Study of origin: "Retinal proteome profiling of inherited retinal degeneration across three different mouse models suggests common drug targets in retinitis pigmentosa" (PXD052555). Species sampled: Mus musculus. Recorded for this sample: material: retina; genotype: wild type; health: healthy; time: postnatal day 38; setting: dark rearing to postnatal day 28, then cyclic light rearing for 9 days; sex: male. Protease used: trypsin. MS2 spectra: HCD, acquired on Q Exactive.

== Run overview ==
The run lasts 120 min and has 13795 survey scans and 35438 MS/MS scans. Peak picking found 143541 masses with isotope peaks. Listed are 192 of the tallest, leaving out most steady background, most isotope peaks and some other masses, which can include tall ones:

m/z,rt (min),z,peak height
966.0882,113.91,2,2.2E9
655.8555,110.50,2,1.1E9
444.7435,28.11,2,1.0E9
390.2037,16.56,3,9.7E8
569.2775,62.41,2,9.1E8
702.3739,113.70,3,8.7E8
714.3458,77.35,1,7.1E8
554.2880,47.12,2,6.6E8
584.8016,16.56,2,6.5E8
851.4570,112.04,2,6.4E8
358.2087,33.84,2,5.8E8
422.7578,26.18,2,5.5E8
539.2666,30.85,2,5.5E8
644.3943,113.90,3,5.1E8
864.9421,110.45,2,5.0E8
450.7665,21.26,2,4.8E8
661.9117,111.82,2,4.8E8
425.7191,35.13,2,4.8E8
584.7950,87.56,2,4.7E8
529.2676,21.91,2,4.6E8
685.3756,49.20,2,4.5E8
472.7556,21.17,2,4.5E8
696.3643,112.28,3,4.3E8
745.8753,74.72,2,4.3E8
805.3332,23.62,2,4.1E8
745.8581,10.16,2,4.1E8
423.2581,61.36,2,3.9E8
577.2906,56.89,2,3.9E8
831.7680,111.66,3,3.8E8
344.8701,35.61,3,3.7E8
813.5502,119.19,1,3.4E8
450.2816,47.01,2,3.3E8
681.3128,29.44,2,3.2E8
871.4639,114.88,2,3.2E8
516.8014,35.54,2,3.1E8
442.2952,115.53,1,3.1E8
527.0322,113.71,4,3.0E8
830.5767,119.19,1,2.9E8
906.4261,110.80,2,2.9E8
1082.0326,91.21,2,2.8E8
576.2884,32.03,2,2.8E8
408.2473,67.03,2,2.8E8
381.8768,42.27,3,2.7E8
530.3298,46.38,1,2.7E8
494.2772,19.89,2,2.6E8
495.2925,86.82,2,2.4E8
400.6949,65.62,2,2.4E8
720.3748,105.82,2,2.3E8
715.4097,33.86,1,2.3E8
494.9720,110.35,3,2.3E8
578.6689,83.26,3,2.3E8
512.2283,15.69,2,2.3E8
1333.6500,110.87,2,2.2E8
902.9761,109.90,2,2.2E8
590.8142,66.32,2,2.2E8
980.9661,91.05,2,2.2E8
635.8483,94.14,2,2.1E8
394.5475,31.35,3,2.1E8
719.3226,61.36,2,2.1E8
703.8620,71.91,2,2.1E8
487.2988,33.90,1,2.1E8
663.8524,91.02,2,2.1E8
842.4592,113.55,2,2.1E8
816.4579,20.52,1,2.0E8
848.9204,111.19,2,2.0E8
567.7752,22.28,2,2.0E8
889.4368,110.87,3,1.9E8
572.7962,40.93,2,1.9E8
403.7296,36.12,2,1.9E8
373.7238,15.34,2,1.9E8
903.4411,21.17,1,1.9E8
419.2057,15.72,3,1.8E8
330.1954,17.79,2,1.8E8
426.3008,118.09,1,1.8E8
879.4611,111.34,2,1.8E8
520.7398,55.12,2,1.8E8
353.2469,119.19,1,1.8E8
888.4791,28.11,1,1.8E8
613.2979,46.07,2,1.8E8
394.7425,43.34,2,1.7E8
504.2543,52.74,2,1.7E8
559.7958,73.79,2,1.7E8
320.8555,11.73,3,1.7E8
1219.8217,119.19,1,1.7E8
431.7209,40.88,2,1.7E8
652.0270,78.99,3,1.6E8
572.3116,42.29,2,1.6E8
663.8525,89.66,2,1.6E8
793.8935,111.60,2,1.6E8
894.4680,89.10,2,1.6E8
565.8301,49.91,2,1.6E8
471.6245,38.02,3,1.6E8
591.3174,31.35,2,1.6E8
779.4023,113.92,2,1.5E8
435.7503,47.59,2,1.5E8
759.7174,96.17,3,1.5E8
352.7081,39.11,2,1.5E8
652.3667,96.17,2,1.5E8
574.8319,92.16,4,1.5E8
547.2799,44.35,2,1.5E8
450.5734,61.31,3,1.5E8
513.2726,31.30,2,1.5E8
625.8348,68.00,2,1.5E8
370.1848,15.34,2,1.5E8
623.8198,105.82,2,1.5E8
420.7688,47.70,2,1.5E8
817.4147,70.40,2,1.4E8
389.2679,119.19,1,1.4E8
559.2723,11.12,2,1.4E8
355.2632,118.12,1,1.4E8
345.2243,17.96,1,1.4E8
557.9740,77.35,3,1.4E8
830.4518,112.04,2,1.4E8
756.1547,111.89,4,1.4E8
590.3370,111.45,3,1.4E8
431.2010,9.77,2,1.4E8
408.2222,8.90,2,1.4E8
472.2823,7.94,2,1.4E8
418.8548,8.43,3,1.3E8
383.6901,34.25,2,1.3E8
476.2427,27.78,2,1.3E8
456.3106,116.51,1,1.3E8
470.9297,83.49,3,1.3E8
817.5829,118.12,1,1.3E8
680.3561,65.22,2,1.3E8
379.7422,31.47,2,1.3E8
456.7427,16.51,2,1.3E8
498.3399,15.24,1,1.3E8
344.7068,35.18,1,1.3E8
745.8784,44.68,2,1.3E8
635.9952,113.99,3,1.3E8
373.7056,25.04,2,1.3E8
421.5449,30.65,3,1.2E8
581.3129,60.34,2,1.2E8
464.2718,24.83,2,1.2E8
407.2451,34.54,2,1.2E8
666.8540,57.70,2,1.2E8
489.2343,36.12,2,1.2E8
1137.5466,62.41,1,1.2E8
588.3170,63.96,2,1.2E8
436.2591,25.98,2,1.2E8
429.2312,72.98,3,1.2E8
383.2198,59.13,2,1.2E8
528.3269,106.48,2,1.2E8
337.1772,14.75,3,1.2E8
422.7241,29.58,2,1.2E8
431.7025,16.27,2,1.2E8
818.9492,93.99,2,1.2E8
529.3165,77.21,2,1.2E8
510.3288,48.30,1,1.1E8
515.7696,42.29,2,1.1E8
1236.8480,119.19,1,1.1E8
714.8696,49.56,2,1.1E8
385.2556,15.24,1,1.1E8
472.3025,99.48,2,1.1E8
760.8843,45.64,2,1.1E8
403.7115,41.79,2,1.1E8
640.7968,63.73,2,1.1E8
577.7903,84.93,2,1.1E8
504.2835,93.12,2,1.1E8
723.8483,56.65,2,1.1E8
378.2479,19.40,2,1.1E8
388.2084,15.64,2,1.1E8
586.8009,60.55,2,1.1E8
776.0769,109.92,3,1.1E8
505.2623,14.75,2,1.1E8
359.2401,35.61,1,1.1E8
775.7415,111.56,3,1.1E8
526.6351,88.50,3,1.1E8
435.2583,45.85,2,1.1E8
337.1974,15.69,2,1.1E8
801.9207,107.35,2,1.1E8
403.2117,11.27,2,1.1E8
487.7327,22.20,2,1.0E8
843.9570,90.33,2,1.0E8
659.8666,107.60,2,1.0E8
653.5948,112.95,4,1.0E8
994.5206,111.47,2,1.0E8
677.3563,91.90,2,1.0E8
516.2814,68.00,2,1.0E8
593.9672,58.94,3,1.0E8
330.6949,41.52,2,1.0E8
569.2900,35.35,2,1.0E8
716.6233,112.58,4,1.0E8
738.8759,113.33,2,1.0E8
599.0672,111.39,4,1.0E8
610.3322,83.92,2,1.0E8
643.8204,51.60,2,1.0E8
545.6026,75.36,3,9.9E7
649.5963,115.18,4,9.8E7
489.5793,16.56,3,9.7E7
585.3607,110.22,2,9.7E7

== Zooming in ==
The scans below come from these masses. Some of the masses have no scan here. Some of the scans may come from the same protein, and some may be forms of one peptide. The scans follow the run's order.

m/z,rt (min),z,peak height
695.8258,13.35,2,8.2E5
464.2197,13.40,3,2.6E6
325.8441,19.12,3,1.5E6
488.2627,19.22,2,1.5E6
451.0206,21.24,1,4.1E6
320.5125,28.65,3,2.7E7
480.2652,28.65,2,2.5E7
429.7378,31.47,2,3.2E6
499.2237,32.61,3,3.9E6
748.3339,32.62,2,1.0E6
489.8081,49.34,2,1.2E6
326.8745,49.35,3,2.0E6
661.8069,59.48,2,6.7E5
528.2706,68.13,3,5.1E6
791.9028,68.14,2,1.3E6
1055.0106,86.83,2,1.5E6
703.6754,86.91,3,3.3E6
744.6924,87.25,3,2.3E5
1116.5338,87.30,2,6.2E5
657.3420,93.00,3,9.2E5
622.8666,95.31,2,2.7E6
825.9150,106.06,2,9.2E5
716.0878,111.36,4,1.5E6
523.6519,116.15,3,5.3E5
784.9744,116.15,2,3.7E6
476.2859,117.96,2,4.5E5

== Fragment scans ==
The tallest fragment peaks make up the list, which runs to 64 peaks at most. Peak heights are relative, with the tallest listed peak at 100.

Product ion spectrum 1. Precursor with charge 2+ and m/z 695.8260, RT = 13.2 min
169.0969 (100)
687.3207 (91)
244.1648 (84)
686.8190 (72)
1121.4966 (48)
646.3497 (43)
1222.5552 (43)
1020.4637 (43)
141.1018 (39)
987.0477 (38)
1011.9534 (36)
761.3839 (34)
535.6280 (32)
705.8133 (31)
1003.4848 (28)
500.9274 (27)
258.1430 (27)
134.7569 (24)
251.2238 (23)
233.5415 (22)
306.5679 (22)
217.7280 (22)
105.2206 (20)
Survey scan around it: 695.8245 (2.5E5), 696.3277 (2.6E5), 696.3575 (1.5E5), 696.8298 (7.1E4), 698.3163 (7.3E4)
First choice: PATTGSDDVRDEK - 0.90
Peak labels:
a2: 141.1018
b2: 169.0969
y2-H2O: 258.1430
y5: 646.3497
parent-H2O++: 686.8190
parent-NH3++: 687.3207
y6: 761.3839
y9: 1020.4637
y10: 1121.4966
y11: 1222.5552

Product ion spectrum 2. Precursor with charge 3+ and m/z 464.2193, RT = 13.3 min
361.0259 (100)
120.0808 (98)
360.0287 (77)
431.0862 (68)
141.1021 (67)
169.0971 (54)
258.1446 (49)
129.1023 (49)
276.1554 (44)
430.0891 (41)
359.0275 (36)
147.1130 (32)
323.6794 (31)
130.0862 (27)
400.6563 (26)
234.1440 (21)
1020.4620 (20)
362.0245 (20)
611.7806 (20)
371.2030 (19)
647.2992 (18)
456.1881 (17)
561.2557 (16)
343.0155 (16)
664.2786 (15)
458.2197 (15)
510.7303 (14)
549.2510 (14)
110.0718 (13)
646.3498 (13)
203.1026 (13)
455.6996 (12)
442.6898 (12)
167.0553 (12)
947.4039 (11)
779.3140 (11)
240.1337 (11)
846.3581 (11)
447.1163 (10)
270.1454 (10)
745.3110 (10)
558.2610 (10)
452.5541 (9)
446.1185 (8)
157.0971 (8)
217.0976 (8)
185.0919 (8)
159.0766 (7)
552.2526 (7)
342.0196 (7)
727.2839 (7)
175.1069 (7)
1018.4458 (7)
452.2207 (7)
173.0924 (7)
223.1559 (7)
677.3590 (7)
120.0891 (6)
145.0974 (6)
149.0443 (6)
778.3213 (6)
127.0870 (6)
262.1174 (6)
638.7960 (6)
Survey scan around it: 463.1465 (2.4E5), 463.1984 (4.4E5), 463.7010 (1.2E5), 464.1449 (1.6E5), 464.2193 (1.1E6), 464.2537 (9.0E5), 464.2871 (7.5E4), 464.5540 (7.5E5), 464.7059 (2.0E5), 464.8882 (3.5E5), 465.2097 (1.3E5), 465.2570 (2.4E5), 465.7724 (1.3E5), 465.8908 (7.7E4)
Same neutral mass as scan 1, in a different charge state and at about the same time. Shared peaks include scan 1's b2, y5 and y9.
First choice: PATTGSDDVRDEK - 0.99
Peak labels:
y1-H2O: 129.1023
y1-NH3: 130.0862
a2: 141.1021
y1: 147.1130
b2: 169.0971
y2-H2O: 258.1446
b3: 270.1454
y2: 276.1554
y5++: 323.6794
internal DVR: 371.2030
parent-H2O+++: 458.2197
y9++: 510.7303
b11-H2O++: 549.2510
y10-H2O++: 552.2526
y10++: 561.2557
y11++: 611.7806
y5: 646.3498
y12++: 647.2992
b8-H2O: 727.2839
y9: 1020.4620

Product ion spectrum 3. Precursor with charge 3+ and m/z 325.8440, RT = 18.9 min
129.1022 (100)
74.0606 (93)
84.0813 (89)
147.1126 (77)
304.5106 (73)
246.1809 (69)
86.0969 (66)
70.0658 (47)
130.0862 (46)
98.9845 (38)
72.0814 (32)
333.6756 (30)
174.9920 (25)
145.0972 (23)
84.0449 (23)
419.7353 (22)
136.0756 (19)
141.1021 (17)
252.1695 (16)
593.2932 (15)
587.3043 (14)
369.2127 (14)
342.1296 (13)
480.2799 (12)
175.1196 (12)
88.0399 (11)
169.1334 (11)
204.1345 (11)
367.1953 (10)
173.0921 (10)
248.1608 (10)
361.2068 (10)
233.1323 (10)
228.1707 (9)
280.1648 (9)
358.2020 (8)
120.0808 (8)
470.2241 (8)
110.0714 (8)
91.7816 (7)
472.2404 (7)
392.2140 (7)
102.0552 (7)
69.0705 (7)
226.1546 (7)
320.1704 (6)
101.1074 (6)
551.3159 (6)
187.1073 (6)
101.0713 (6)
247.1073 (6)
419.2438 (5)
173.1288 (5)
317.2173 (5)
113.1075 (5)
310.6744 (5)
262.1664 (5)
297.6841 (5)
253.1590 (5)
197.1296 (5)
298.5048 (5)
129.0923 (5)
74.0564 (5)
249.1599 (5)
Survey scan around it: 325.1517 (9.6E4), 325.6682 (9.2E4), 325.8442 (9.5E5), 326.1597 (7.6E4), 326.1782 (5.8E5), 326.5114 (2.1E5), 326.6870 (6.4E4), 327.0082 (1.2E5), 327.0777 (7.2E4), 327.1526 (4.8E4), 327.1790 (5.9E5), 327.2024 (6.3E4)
First choice: M(+15.99)IKPEDVK - 0.98
Peak labels:
Imm-P: 70.0658
Imm-V: 72.0814
y1++: 74.0606
Imm-E-H2O: 84.0449
Imm-K-NH3: 84.0813
Imm-L/I: 86.0969
Imm-D: 88.0399
Imm-K: 101.1074
Imm-E: 102.0552
y1-H2O: 129.1022
y1-NH3: 130.0862
y1: 147.1126
b2-CH4SO: 197.1296
y2-H2O: 228.1707
a2: 233.1323
y2: 246.1809
parent-CH4SO+++: 304.5106
parent-NH3+++: 320.1704
internal PED: 342.1296
y6++: 358.2020
y3: 361.2068
internal KPED: 470.2241
y4-H2O: 472.2404
b5-CH4SO: 551.3159
y5: 587.3043

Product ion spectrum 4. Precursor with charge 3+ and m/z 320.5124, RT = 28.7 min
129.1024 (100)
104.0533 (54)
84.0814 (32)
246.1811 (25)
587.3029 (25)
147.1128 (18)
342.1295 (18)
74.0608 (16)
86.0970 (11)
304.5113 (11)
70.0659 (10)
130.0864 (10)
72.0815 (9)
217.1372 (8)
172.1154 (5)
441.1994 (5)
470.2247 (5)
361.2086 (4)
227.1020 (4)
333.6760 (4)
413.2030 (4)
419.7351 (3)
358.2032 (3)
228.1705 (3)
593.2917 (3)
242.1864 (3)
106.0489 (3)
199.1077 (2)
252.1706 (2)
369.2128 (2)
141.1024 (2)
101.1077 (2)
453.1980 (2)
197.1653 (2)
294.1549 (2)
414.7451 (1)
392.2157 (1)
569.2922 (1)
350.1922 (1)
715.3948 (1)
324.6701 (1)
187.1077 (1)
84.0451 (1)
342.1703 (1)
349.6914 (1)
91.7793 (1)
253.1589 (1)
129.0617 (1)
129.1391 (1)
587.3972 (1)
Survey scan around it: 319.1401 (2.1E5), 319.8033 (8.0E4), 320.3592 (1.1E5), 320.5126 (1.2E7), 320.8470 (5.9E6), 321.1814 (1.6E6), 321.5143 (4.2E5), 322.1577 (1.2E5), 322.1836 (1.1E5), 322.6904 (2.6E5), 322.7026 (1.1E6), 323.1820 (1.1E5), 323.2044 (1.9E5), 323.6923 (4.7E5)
Relative to scan 3, the neutral mass is about 15.99 Da lighter. Shared peaks include that scan's y1, y1++, y2, y3, y5 and y6++.
First choice: MIKPEDVK - 0.99
Peak labels:
Imm-P: 70.0659
Imm-V: 72.0815
y1++: 74.0608
Imm-E-H2O: 84.0451
Imm-K-NH3: 84.0814
Imm-L/I: 86.0970
Imm-K: 101.1077
Imm-M: 104.0533
y1-H2O: 129.1024
y1-NH3: 130.0864
y1: 147.1128
internal PE-CO: 199.1077
a2: 217.1372
internal PE: 227.1020
y2-H2O: 228.1705
internal IK: 242.1864
y2: 246.1811
y5++: 294.1549
internal PED: 342.1295
y6-NH3++: 349.6914
y6++: 358.2032
y3: 361.2086
y7++: 414.7451
internal PEDV: 441.1994
internal KPED: 470.2247
y5-H2O: 569.2922
y5: 587.3029
y6: 715.3948

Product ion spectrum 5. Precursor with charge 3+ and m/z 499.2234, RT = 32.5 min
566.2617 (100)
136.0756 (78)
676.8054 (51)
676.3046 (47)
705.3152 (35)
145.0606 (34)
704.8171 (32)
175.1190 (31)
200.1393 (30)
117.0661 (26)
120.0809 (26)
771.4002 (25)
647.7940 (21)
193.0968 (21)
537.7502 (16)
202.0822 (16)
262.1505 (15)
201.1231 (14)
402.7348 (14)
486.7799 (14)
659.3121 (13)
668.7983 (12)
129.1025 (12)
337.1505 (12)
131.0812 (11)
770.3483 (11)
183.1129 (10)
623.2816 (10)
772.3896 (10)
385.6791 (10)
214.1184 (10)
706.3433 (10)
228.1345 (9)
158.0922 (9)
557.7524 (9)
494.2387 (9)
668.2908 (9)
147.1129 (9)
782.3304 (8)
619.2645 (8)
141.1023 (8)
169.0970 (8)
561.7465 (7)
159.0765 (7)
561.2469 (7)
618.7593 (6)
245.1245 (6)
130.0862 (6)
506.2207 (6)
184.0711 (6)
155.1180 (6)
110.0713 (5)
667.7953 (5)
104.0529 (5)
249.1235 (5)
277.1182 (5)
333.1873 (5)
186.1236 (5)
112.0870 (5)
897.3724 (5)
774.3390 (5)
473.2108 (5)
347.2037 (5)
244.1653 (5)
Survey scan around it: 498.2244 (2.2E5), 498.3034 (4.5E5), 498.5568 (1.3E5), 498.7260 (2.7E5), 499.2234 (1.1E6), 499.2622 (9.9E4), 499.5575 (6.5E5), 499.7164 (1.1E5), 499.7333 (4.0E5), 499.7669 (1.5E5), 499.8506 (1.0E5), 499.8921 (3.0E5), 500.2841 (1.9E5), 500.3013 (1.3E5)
First choice: SGGYGGSRDYYASR - 0.99
Peak labels:
Imm-R-NH3: 112.0870
a2: 117.0661
internal AS-CO: 131.0812
Imm-Y: 136.0756
b2: 145.0606
y1-NH3: 158.0922
internal AS: 159.0765
y1: 175.1190
b3-H2O: 184.0711
b3: 202.0822
y2-NH3: 245.1245
y2: 262.1505
y3: 333.1873
y9++: 537.7502
y10-NH3++: 557.7524
y10++: 566.2617
y11++: 647.7940
y5: 659.3121
y12-NH3++: 667.7953
y12-NH3++ iso1: 668.2908
y12-NH3++ iso2: 668.7983
y12++: 676.3046
y12++ iso1: 676.8054
y13++: 704.8171
y13++ iso1: 705.3152
y6: 774.3390

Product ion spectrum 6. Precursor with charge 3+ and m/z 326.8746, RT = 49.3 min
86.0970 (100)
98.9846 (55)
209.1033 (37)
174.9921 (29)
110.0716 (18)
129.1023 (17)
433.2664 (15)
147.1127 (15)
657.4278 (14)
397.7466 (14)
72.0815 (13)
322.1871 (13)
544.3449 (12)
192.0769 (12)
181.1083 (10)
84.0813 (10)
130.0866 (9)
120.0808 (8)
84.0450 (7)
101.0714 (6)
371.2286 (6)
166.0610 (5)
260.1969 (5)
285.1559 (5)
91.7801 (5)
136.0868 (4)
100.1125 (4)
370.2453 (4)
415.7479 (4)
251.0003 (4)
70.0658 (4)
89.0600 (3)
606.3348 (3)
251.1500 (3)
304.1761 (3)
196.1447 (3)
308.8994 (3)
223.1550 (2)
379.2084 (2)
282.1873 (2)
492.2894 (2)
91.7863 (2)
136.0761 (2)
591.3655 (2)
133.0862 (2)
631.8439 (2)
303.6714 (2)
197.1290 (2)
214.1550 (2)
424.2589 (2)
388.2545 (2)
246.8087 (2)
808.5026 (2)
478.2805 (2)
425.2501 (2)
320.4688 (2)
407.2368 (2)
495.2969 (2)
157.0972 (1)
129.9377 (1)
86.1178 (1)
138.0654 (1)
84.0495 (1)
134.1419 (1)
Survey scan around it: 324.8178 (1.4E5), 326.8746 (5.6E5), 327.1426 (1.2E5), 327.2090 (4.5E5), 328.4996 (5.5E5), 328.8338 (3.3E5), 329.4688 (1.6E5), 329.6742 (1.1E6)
First choice: LAHLGVQIK - 0.99
Peak labels:
Imm-V: 72.0815
Imm-Q-NH3: 84.0450
Imm-K-NH3: 84.0813
Imm-L/I: 86.0970
Imm-Q: 101.0714
Imm-H: 110.0716
y1-H2O: 129.1023
y1-NH3: 130.0866
y1: 147.1127
internal GV: 157.0972
internal AH-CO: 181.1083
internal AH: 209.1033
internal HL-CO: 223.1550
internal HL: 251.1500
y2: 260.1969
internal GVQ: 285.1559
b3-H2O: 304.1761
b3: 322.1871
y3-H2O: 370.2453
y3-NH3: 371.2286
internal AHLG: 379.2084
y3: 388.2545
y7++: 397.7466
internal HLGV: 407.2368
y8++: 433.2664
b5: 492.2894
y5: 544.3449
b6: 591.3655
y6: 657.4278

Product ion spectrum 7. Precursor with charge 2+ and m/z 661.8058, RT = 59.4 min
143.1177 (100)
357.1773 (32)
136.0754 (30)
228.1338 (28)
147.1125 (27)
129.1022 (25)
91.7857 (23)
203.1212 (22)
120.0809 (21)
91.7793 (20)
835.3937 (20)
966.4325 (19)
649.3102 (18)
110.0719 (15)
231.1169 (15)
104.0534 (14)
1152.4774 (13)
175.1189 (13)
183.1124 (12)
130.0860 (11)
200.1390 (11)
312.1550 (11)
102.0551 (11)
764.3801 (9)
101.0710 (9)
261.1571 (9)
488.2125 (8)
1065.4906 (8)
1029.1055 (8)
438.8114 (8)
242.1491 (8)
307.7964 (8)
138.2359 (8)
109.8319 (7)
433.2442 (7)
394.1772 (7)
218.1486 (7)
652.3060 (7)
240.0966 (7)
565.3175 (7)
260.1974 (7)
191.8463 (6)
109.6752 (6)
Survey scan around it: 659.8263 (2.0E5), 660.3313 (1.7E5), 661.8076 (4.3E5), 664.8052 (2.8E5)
First choice: (+57.02)-LGEMWSEQSAK - 0.85
Peak labels:
Imm-Q: 101.0710
Imm-E: 102.0551
Imm-M: 104.0534
y1-H2O: 129.1022
y1-NH3: 130.0860
a1: 143.1177
y1: 147.1125
a2: 200.1390
y2: 218.1486
b2: 228.1338
b3: 357.1773
y4: 433.2442
b4: 488.2125
y6: 649.3102
y7: 835.3937
y8: 966.4325
y10: 1152.4774

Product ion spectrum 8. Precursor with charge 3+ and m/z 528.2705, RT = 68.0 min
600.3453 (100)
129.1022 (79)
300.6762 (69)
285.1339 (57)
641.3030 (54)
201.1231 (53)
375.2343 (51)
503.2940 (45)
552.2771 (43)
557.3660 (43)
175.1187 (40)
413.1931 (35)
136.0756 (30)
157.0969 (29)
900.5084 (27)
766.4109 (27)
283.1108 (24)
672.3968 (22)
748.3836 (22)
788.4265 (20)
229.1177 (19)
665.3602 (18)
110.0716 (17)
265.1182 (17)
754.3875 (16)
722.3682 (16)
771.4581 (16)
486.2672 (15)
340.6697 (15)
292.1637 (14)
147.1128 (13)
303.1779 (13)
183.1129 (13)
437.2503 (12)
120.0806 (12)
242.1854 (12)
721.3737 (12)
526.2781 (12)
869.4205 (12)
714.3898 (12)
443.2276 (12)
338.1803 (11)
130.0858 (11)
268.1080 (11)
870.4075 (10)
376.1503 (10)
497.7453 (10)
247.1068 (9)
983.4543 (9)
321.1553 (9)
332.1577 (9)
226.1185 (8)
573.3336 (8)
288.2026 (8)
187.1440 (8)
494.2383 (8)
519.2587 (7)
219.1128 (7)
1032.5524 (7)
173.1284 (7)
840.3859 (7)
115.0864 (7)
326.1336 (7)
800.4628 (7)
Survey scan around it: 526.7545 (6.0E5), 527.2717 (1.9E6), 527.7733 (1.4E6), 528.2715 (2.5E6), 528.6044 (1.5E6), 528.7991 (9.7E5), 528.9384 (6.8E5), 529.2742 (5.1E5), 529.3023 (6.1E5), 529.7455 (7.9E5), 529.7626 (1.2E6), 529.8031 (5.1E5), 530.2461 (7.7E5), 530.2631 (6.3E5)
First choice: FHQLDIDNPQSIR - 0.99
Peak labels:
Imm-H: 110.0716
Imm-F: 120.0806
internal SI-CO: 173.1284
y1: 175.1187
internal SI-H2O: 183.1129
internal SI: 201.1231
internal PQ: 226.1185
internal LD: 229.1177
b2: 285.1339
y2: 288.2026
y5-NH3++: 292.1637
y5++: 300.6762
b5++: 321.1553
y3: 375.2343
b3: 413.1931
y4-NH3: 486.2672
internal HQLD: 494.2383
y4: 503.2940
b4: 526.2781
y5: 600.3453
b5: 641.3030
y6: 714.3898
b6: 754.3875
b7: 869.4205
b8: 983.4543
Probably co-isolated: GVEVDPSLIK [z=2] - y1 147.1128, b2 157.0969, y5 557.3660, y6 672.3968, y7 771.4581, y8 900.5084

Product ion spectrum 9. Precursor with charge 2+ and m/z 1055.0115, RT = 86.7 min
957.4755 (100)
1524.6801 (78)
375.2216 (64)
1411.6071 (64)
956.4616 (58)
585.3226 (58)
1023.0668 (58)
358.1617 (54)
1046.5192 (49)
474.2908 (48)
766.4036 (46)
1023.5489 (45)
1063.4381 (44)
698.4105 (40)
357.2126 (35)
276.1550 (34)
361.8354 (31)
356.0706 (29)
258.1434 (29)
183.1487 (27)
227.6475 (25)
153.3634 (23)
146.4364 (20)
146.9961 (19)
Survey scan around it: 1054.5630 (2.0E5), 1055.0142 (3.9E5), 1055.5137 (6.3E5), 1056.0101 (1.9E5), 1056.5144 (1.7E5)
First choice: KVEEVLEEEEEEYVVEK - 0.90
Peak labels:
y2-H2O: 258.1434
y2: 276.1550
b3: 357.2126
internal VEE: 358.1617
y3: 375.2216
y4: 474.2908
b5: 585.3226
b6: 698.4105
y6: 766.4036
y11: 1411.6071
y12: 1524.6801

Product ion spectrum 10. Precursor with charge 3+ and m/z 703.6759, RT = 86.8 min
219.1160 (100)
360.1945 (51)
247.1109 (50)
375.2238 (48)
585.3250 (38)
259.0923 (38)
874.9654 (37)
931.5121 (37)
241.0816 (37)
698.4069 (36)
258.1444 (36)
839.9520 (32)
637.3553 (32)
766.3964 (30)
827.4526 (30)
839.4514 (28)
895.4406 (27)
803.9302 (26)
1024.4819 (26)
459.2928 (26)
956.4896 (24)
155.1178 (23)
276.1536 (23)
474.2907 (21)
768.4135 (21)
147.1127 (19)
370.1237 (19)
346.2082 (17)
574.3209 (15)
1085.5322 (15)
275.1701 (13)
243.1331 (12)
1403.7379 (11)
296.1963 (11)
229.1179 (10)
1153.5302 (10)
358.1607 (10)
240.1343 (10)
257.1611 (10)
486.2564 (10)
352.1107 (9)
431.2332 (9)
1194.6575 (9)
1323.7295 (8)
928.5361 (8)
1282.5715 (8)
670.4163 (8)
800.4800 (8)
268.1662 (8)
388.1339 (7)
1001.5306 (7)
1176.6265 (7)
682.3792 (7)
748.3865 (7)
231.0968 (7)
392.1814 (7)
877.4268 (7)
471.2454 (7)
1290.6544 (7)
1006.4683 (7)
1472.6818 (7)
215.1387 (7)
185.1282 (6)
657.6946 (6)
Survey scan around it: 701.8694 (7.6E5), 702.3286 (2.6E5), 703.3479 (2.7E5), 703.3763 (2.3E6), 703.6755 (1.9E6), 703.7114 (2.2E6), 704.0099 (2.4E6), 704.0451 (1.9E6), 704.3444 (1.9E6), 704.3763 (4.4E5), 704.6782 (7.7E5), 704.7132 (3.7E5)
The same neutral mass as scan 9, at another charge and at about the same time. The peaks in common include scan 9's b5, b6, y2, y3, y4 and y6.
First choice: KVEEVLEEEEEEYVVEK - 0.99
Peak labels:
y1: 147.1127
y2-H2O: 258.1444
y2: 276.1536
internal VEE: 358.1607
internal EEE-H2O: 370.1237
y3: 375.2238
internal EEE: 388.1339
internal EYV: 392.1814
internal EEVL: 471.2454
y4: 474.2907
b4: 486.2564
b5: 585.3250
y5: 637.3553
a6: 670.4163
b6: 698.4069
y6-H2O: 748.3865
y6: 766.3964
b7: 827.4526
y7-H2O: 877.4268
y7: 895.4406
b8: 956.4896
y8-H2O: 1006.4683
y8: 1024.4819
b9: 1085.5322
y9: 1153.5302
y10: 1282.5715
b12: 1472.6818
Probably co-isolated: M(+15.99)VLAAAGGVEHQQLLDLAQK [z=3] - b2 247.1109, y2 275.1701, y3 346.2082, b3 360.1945, b4 431.2332, y4 459.2928, y5 574.3209

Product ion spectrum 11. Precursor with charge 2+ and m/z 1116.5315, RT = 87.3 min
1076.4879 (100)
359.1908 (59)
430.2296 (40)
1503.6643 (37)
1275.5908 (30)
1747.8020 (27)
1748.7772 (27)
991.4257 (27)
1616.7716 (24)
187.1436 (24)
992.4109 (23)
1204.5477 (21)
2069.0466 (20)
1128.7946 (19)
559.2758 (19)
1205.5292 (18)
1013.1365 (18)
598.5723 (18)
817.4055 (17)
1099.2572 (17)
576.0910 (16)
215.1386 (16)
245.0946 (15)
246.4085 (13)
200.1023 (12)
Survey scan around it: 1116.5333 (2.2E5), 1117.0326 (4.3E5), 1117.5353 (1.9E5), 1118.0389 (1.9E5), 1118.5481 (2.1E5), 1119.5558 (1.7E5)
First choice: TLAQAMLNNAQPEQYEAPDK - 0.99
Peak labels:
a2: 187.1436
internal AQ: 200.1023
b2: 215.1386
y3: 359.1908
y4: 430.2296
y5: 559.2758
y9: 1076.4879
y10: 1204.5477
y11: 1275.5908
y13: 1503.6643
y14: 1616.7716
y15: 1747.8020

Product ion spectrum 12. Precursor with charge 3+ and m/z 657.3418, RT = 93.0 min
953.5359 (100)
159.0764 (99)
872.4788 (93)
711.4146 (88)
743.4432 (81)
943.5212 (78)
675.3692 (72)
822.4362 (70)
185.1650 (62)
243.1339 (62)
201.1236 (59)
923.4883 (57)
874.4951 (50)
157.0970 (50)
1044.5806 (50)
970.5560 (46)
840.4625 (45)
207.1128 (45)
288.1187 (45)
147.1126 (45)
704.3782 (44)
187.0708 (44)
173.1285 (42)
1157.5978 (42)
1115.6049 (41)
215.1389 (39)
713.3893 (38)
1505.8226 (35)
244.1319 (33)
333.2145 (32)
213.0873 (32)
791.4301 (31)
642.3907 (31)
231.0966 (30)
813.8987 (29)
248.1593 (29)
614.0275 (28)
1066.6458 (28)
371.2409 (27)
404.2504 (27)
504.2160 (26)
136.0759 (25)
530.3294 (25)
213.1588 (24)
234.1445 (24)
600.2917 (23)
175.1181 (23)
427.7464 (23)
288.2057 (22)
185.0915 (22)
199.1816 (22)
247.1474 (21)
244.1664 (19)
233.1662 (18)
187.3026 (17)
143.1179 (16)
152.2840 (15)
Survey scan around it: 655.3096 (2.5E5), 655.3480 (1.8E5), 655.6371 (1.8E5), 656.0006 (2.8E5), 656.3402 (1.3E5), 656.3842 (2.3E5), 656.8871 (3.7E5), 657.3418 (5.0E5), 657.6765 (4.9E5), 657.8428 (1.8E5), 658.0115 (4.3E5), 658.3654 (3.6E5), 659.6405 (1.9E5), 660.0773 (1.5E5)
First choice: TGETGVEETILEGHLGVTK - 0.99
Peak labels:
y1: 147.1126
b2: 159.0764
y2: 248.1593
b3: 288.1187
y4: 404.2504
y13-H2O++: 704.3782
y7: 711.4146
y13++: 713.3893
y15++: 791.4301
y8-H2O: 822.4362
y8: 840.4625
y9: 953.5359
y10: 1066.6458

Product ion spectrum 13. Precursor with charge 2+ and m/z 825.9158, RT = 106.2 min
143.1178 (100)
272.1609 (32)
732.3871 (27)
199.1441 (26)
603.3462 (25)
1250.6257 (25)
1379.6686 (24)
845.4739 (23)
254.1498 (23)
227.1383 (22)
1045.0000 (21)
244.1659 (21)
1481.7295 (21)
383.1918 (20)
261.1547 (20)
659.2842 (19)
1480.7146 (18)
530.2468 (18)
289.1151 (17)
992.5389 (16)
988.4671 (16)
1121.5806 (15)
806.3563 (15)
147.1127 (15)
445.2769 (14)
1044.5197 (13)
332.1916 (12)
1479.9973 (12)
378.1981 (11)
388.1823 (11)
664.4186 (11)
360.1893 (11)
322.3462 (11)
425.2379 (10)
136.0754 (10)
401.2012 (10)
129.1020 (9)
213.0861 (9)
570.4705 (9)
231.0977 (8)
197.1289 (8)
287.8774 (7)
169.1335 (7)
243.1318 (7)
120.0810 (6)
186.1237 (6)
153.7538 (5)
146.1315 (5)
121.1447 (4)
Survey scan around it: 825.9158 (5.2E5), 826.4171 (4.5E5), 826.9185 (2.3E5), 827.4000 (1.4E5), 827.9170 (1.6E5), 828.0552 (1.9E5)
First choice: (+57.02)-LTEEEFIEGTLANK - 0.90
Peak labels:
Imm-F: 120.0810
y1-H2O: 129.1020
a1: 143.1178
y1: 147.1127
internal TE-H2O: 213.0861
internal TE: 231.0977
internal IE: 243.1318
a2: 244.1659
b2-H2O: 254.1498
y2: 261.1547
b2: 272.1609
y3: 332.1916
b3-H2O: 383.1918
b3: 401.2012
y4: 445.2769
b4: 530.2468
y6: 603.3462
b5: 659.2842
y7: 732.3871
b6: 806.3563
y8: 845.4739
y9: 992.5389
y10: 1121.5806
y11: 1250.6257
y12: 1379.6686
y13: 1480.7146
y13 iso1: 1481.7295

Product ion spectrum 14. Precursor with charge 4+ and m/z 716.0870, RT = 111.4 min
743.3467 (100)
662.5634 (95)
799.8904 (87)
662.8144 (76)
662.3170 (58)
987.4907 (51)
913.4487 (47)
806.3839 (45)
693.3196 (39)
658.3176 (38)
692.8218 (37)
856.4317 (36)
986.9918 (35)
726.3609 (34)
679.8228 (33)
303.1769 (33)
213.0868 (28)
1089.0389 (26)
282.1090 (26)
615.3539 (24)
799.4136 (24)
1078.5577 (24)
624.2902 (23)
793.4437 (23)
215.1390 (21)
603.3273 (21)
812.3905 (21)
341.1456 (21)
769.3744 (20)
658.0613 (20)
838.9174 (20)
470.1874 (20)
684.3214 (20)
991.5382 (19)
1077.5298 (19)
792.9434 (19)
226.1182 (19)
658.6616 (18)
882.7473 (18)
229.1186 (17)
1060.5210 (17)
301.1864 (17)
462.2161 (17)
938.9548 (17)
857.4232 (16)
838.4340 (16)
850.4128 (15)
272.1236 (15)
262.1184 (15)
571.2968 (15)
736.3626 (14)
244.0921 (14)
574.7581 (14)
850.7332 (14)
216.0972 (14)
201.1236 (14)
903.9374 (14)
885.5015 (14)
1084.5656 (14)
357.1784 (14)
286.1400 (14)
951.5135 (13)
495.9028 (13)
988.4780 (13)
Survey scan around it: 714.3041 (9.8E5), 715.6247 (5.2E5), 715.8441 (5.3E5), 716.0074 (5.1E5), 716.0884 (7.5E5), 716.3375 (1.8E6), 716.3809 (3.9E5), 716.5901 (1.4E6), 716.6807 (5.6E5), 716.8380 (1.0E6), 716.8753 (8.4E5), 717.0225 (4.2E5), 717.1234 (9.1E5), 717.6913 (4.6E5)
First choice: AGSPDQEGFFNLLTHVQGDRMEEQR - 0.99
Peak labels:
b3: 216.0972
y2: 303.1769
internal PDQ: 341.1456
y11+++: 462.2161
internal PDQE: 470.1874
y12+++: 495.9028
y14+++: 571.2968
y9++: 574.7581
y10++: 624.2902
y16+++: 658.3176
y22++++: 662.3170
y22++++ iso1: 662.5634
y22++++ iso2: 662.8144
y11-NH3++: 684.3214
y11++: 692.8218
y11++ iso1: 693.3196
y18+++: 726.3609
y12++: 743.3467
y19+++: 769.3744
y13++: 799.8904
y21+++: 850.4128
y14++: 856.4317
b16++: 857.4232
y22+++: 882.7473
y15++: 913.4487
y16++: 986.9918
y16++ iso1: 987.4907
y17++: 1060.5210
y18++: 1089.0389

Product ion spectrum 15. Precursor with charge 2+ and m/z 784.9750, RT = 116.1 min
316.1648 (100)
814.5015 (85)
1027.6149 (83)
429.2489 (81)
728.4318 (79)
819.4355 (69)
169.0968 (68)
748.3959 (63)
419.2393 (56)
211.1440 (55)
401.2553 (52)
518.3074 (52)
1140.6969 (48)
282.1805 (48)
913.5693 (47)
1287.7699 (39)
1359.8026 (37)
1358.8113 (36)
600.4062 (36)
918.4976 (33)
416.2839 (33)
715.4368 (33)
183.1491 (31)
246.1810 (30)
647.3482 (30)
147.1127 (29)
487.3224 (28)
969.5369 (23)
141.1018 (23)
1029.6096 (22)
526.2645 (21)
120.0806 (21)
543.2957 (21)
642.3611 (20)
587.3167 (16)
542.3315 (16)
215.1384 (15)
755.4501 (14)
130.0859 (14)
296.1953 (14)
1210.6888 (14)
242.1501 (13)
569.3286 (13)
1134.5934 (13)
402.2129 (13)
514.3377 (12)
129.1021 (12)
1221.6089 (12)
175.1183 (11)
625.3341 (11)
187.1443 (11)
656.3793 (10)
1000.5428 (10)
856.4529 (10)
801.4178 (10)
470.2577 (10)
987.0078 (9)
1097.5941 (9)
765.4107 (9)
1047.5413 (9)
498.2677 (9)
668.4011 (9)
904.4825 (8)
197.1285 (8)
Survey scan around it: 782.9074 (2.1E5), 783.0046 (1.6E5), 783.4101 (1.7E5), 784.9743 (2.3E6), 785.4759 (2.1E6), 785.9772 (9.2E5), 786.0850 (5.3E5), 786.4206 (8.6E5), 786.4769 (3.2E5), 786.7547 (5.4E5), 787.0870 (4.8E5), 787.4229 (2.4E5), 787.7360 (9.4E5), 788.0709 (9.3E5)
First choice: IPAFLNVVDIAGLVK - 0.99
Peak labels:
Imm-F: 120.0806
y1-H2O: 129.1021
y1-NH3: 130.0859
internal PA-CO: 141.1018
y1: 147.1127
internal PA: 169.0968
a2: 183.1491
b2: 211.1440
internal IAG: 242.1501
y2: 246.1810
b3: 282.1805
internal PAF: 316.1648
a4: 401.2553
y4: 416.2839
b4: 429.2489
y5: 487.3224
a5: 514.3377
b5: 542.3315
internal PAFLN: 543.2957
y6: 600.4062
internal PAFLNV: 642.3611
b6: 656.3793
y7: 715.4368
y14++: 728.4318
b7: 755.4501
y8: 814.5015
y9: 913.5693
b9: 969.5369
y10: 1027.6149
y11: 1140.6969
b12: 1210.6888
y12: 1287.7699
y13: 1358.8113

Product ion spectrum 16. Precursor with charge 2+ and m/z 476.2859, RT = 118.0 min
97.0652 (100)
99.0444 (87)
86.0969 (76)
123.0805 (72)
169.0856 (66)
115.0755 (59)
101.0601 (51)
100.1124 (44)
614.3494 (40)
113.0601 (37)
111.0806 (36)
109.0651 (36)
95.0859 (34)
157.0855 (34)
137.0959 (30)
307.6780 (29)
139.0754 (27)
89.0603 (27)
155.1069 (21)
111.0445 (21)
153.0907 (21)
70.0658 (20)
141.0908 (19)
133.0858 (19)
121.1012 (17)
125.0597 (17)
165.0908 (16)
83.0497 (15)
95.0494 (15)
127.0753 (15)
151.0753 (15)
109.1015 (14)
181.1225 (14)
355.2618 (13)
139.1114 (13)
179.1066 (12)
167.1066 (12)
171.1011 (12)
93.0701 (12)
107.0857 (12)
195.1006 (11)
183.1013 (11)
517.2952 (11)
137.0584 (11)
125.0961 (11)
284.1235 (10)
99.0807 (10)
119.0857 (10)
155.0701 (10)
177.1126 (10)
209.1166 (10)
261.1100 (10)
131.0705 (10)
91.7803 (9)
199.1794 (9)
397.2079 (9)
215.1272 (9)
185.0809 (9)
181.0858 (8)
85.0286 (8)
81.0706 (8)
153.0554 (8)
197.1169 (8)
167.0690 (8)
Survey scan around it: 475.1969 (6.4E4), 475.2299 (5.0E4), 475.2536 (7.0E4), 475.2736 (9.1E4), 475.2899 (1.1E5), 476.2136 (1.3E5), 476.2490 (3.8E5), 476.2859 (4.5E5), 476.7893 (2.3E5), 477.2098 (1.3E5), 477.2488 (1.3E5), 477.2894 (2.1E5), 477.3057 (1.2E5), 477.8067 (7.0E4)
First choice: no reliable match

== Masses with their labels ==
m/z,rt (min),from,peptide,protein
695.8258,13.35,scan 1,PATTGSDDVRDEK,G6pdx
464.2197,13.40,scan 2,PATTGSDDVRDEK,G6pdx
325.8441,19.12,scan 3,M(+15.99)IKPEDVK,Rcvrn
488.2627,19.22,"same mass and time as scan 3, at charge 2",M(+15.99)IKPEDVK,Rcvrn
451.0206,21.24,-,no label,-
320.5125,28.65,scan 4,MIKPEDVK,Rcvrn
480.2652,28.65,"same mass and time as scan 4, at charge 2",MIKPEDVK,Rcvrn
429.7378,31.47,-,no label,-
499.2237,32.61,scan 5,SGGYGGSRDYYASR,Cirbp
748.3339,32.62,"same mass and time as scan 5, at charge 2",SGGYGGSRDYYASR,Cirbp
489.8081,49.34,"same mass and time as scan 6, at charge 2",LAHLGVQIK,Rpn1
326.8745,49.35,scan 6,LAHLGVQIK,Rpn1
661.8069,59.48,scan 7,(+57.02)-LGEMWSEQSAK,Hmgb2
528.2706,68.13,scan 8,FHQLDIDNPQSIR,Cbr1
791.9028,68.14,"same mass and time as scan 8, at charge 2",FHQLDIDNPQSIR,Cbr1
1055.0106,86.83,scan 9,KVEEVLEEEEEEYVVEK,Cbx1
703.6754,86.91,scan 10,KVEEVLEEEEEEYVVEK,Cbx1
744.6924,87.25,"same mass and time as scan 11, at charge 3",TLAQAMLNNAQPEQYEAPDK,Tnpo1
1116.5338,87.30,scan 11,TLAQAMLNNAQPEQYEAPDK,Tnpo1
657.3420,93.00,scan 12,TGETGVEETILEGHLGVTK,Usp9x
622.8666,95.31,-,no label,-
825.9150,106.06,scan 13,(+57.02)-LTEEEFIEGTLANK,Rcvrn
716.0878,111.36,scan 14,AGSPDQEGFFNLLTHVQGDRMEEQR,Pcp2
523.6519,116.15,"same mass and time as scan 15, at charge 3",IPAFLNVVDIAGLVK,Ola1
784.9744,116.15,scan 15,IPAFLNVVDIAGLVK,Ola1
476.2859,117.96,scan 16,no label,-

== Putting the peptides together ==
- Scans 3, 4 and 13: 2 peptides of Recoverin (Rcvrn, P34057). These scans cover residues 132-139 and 167-180 of its 202 residues.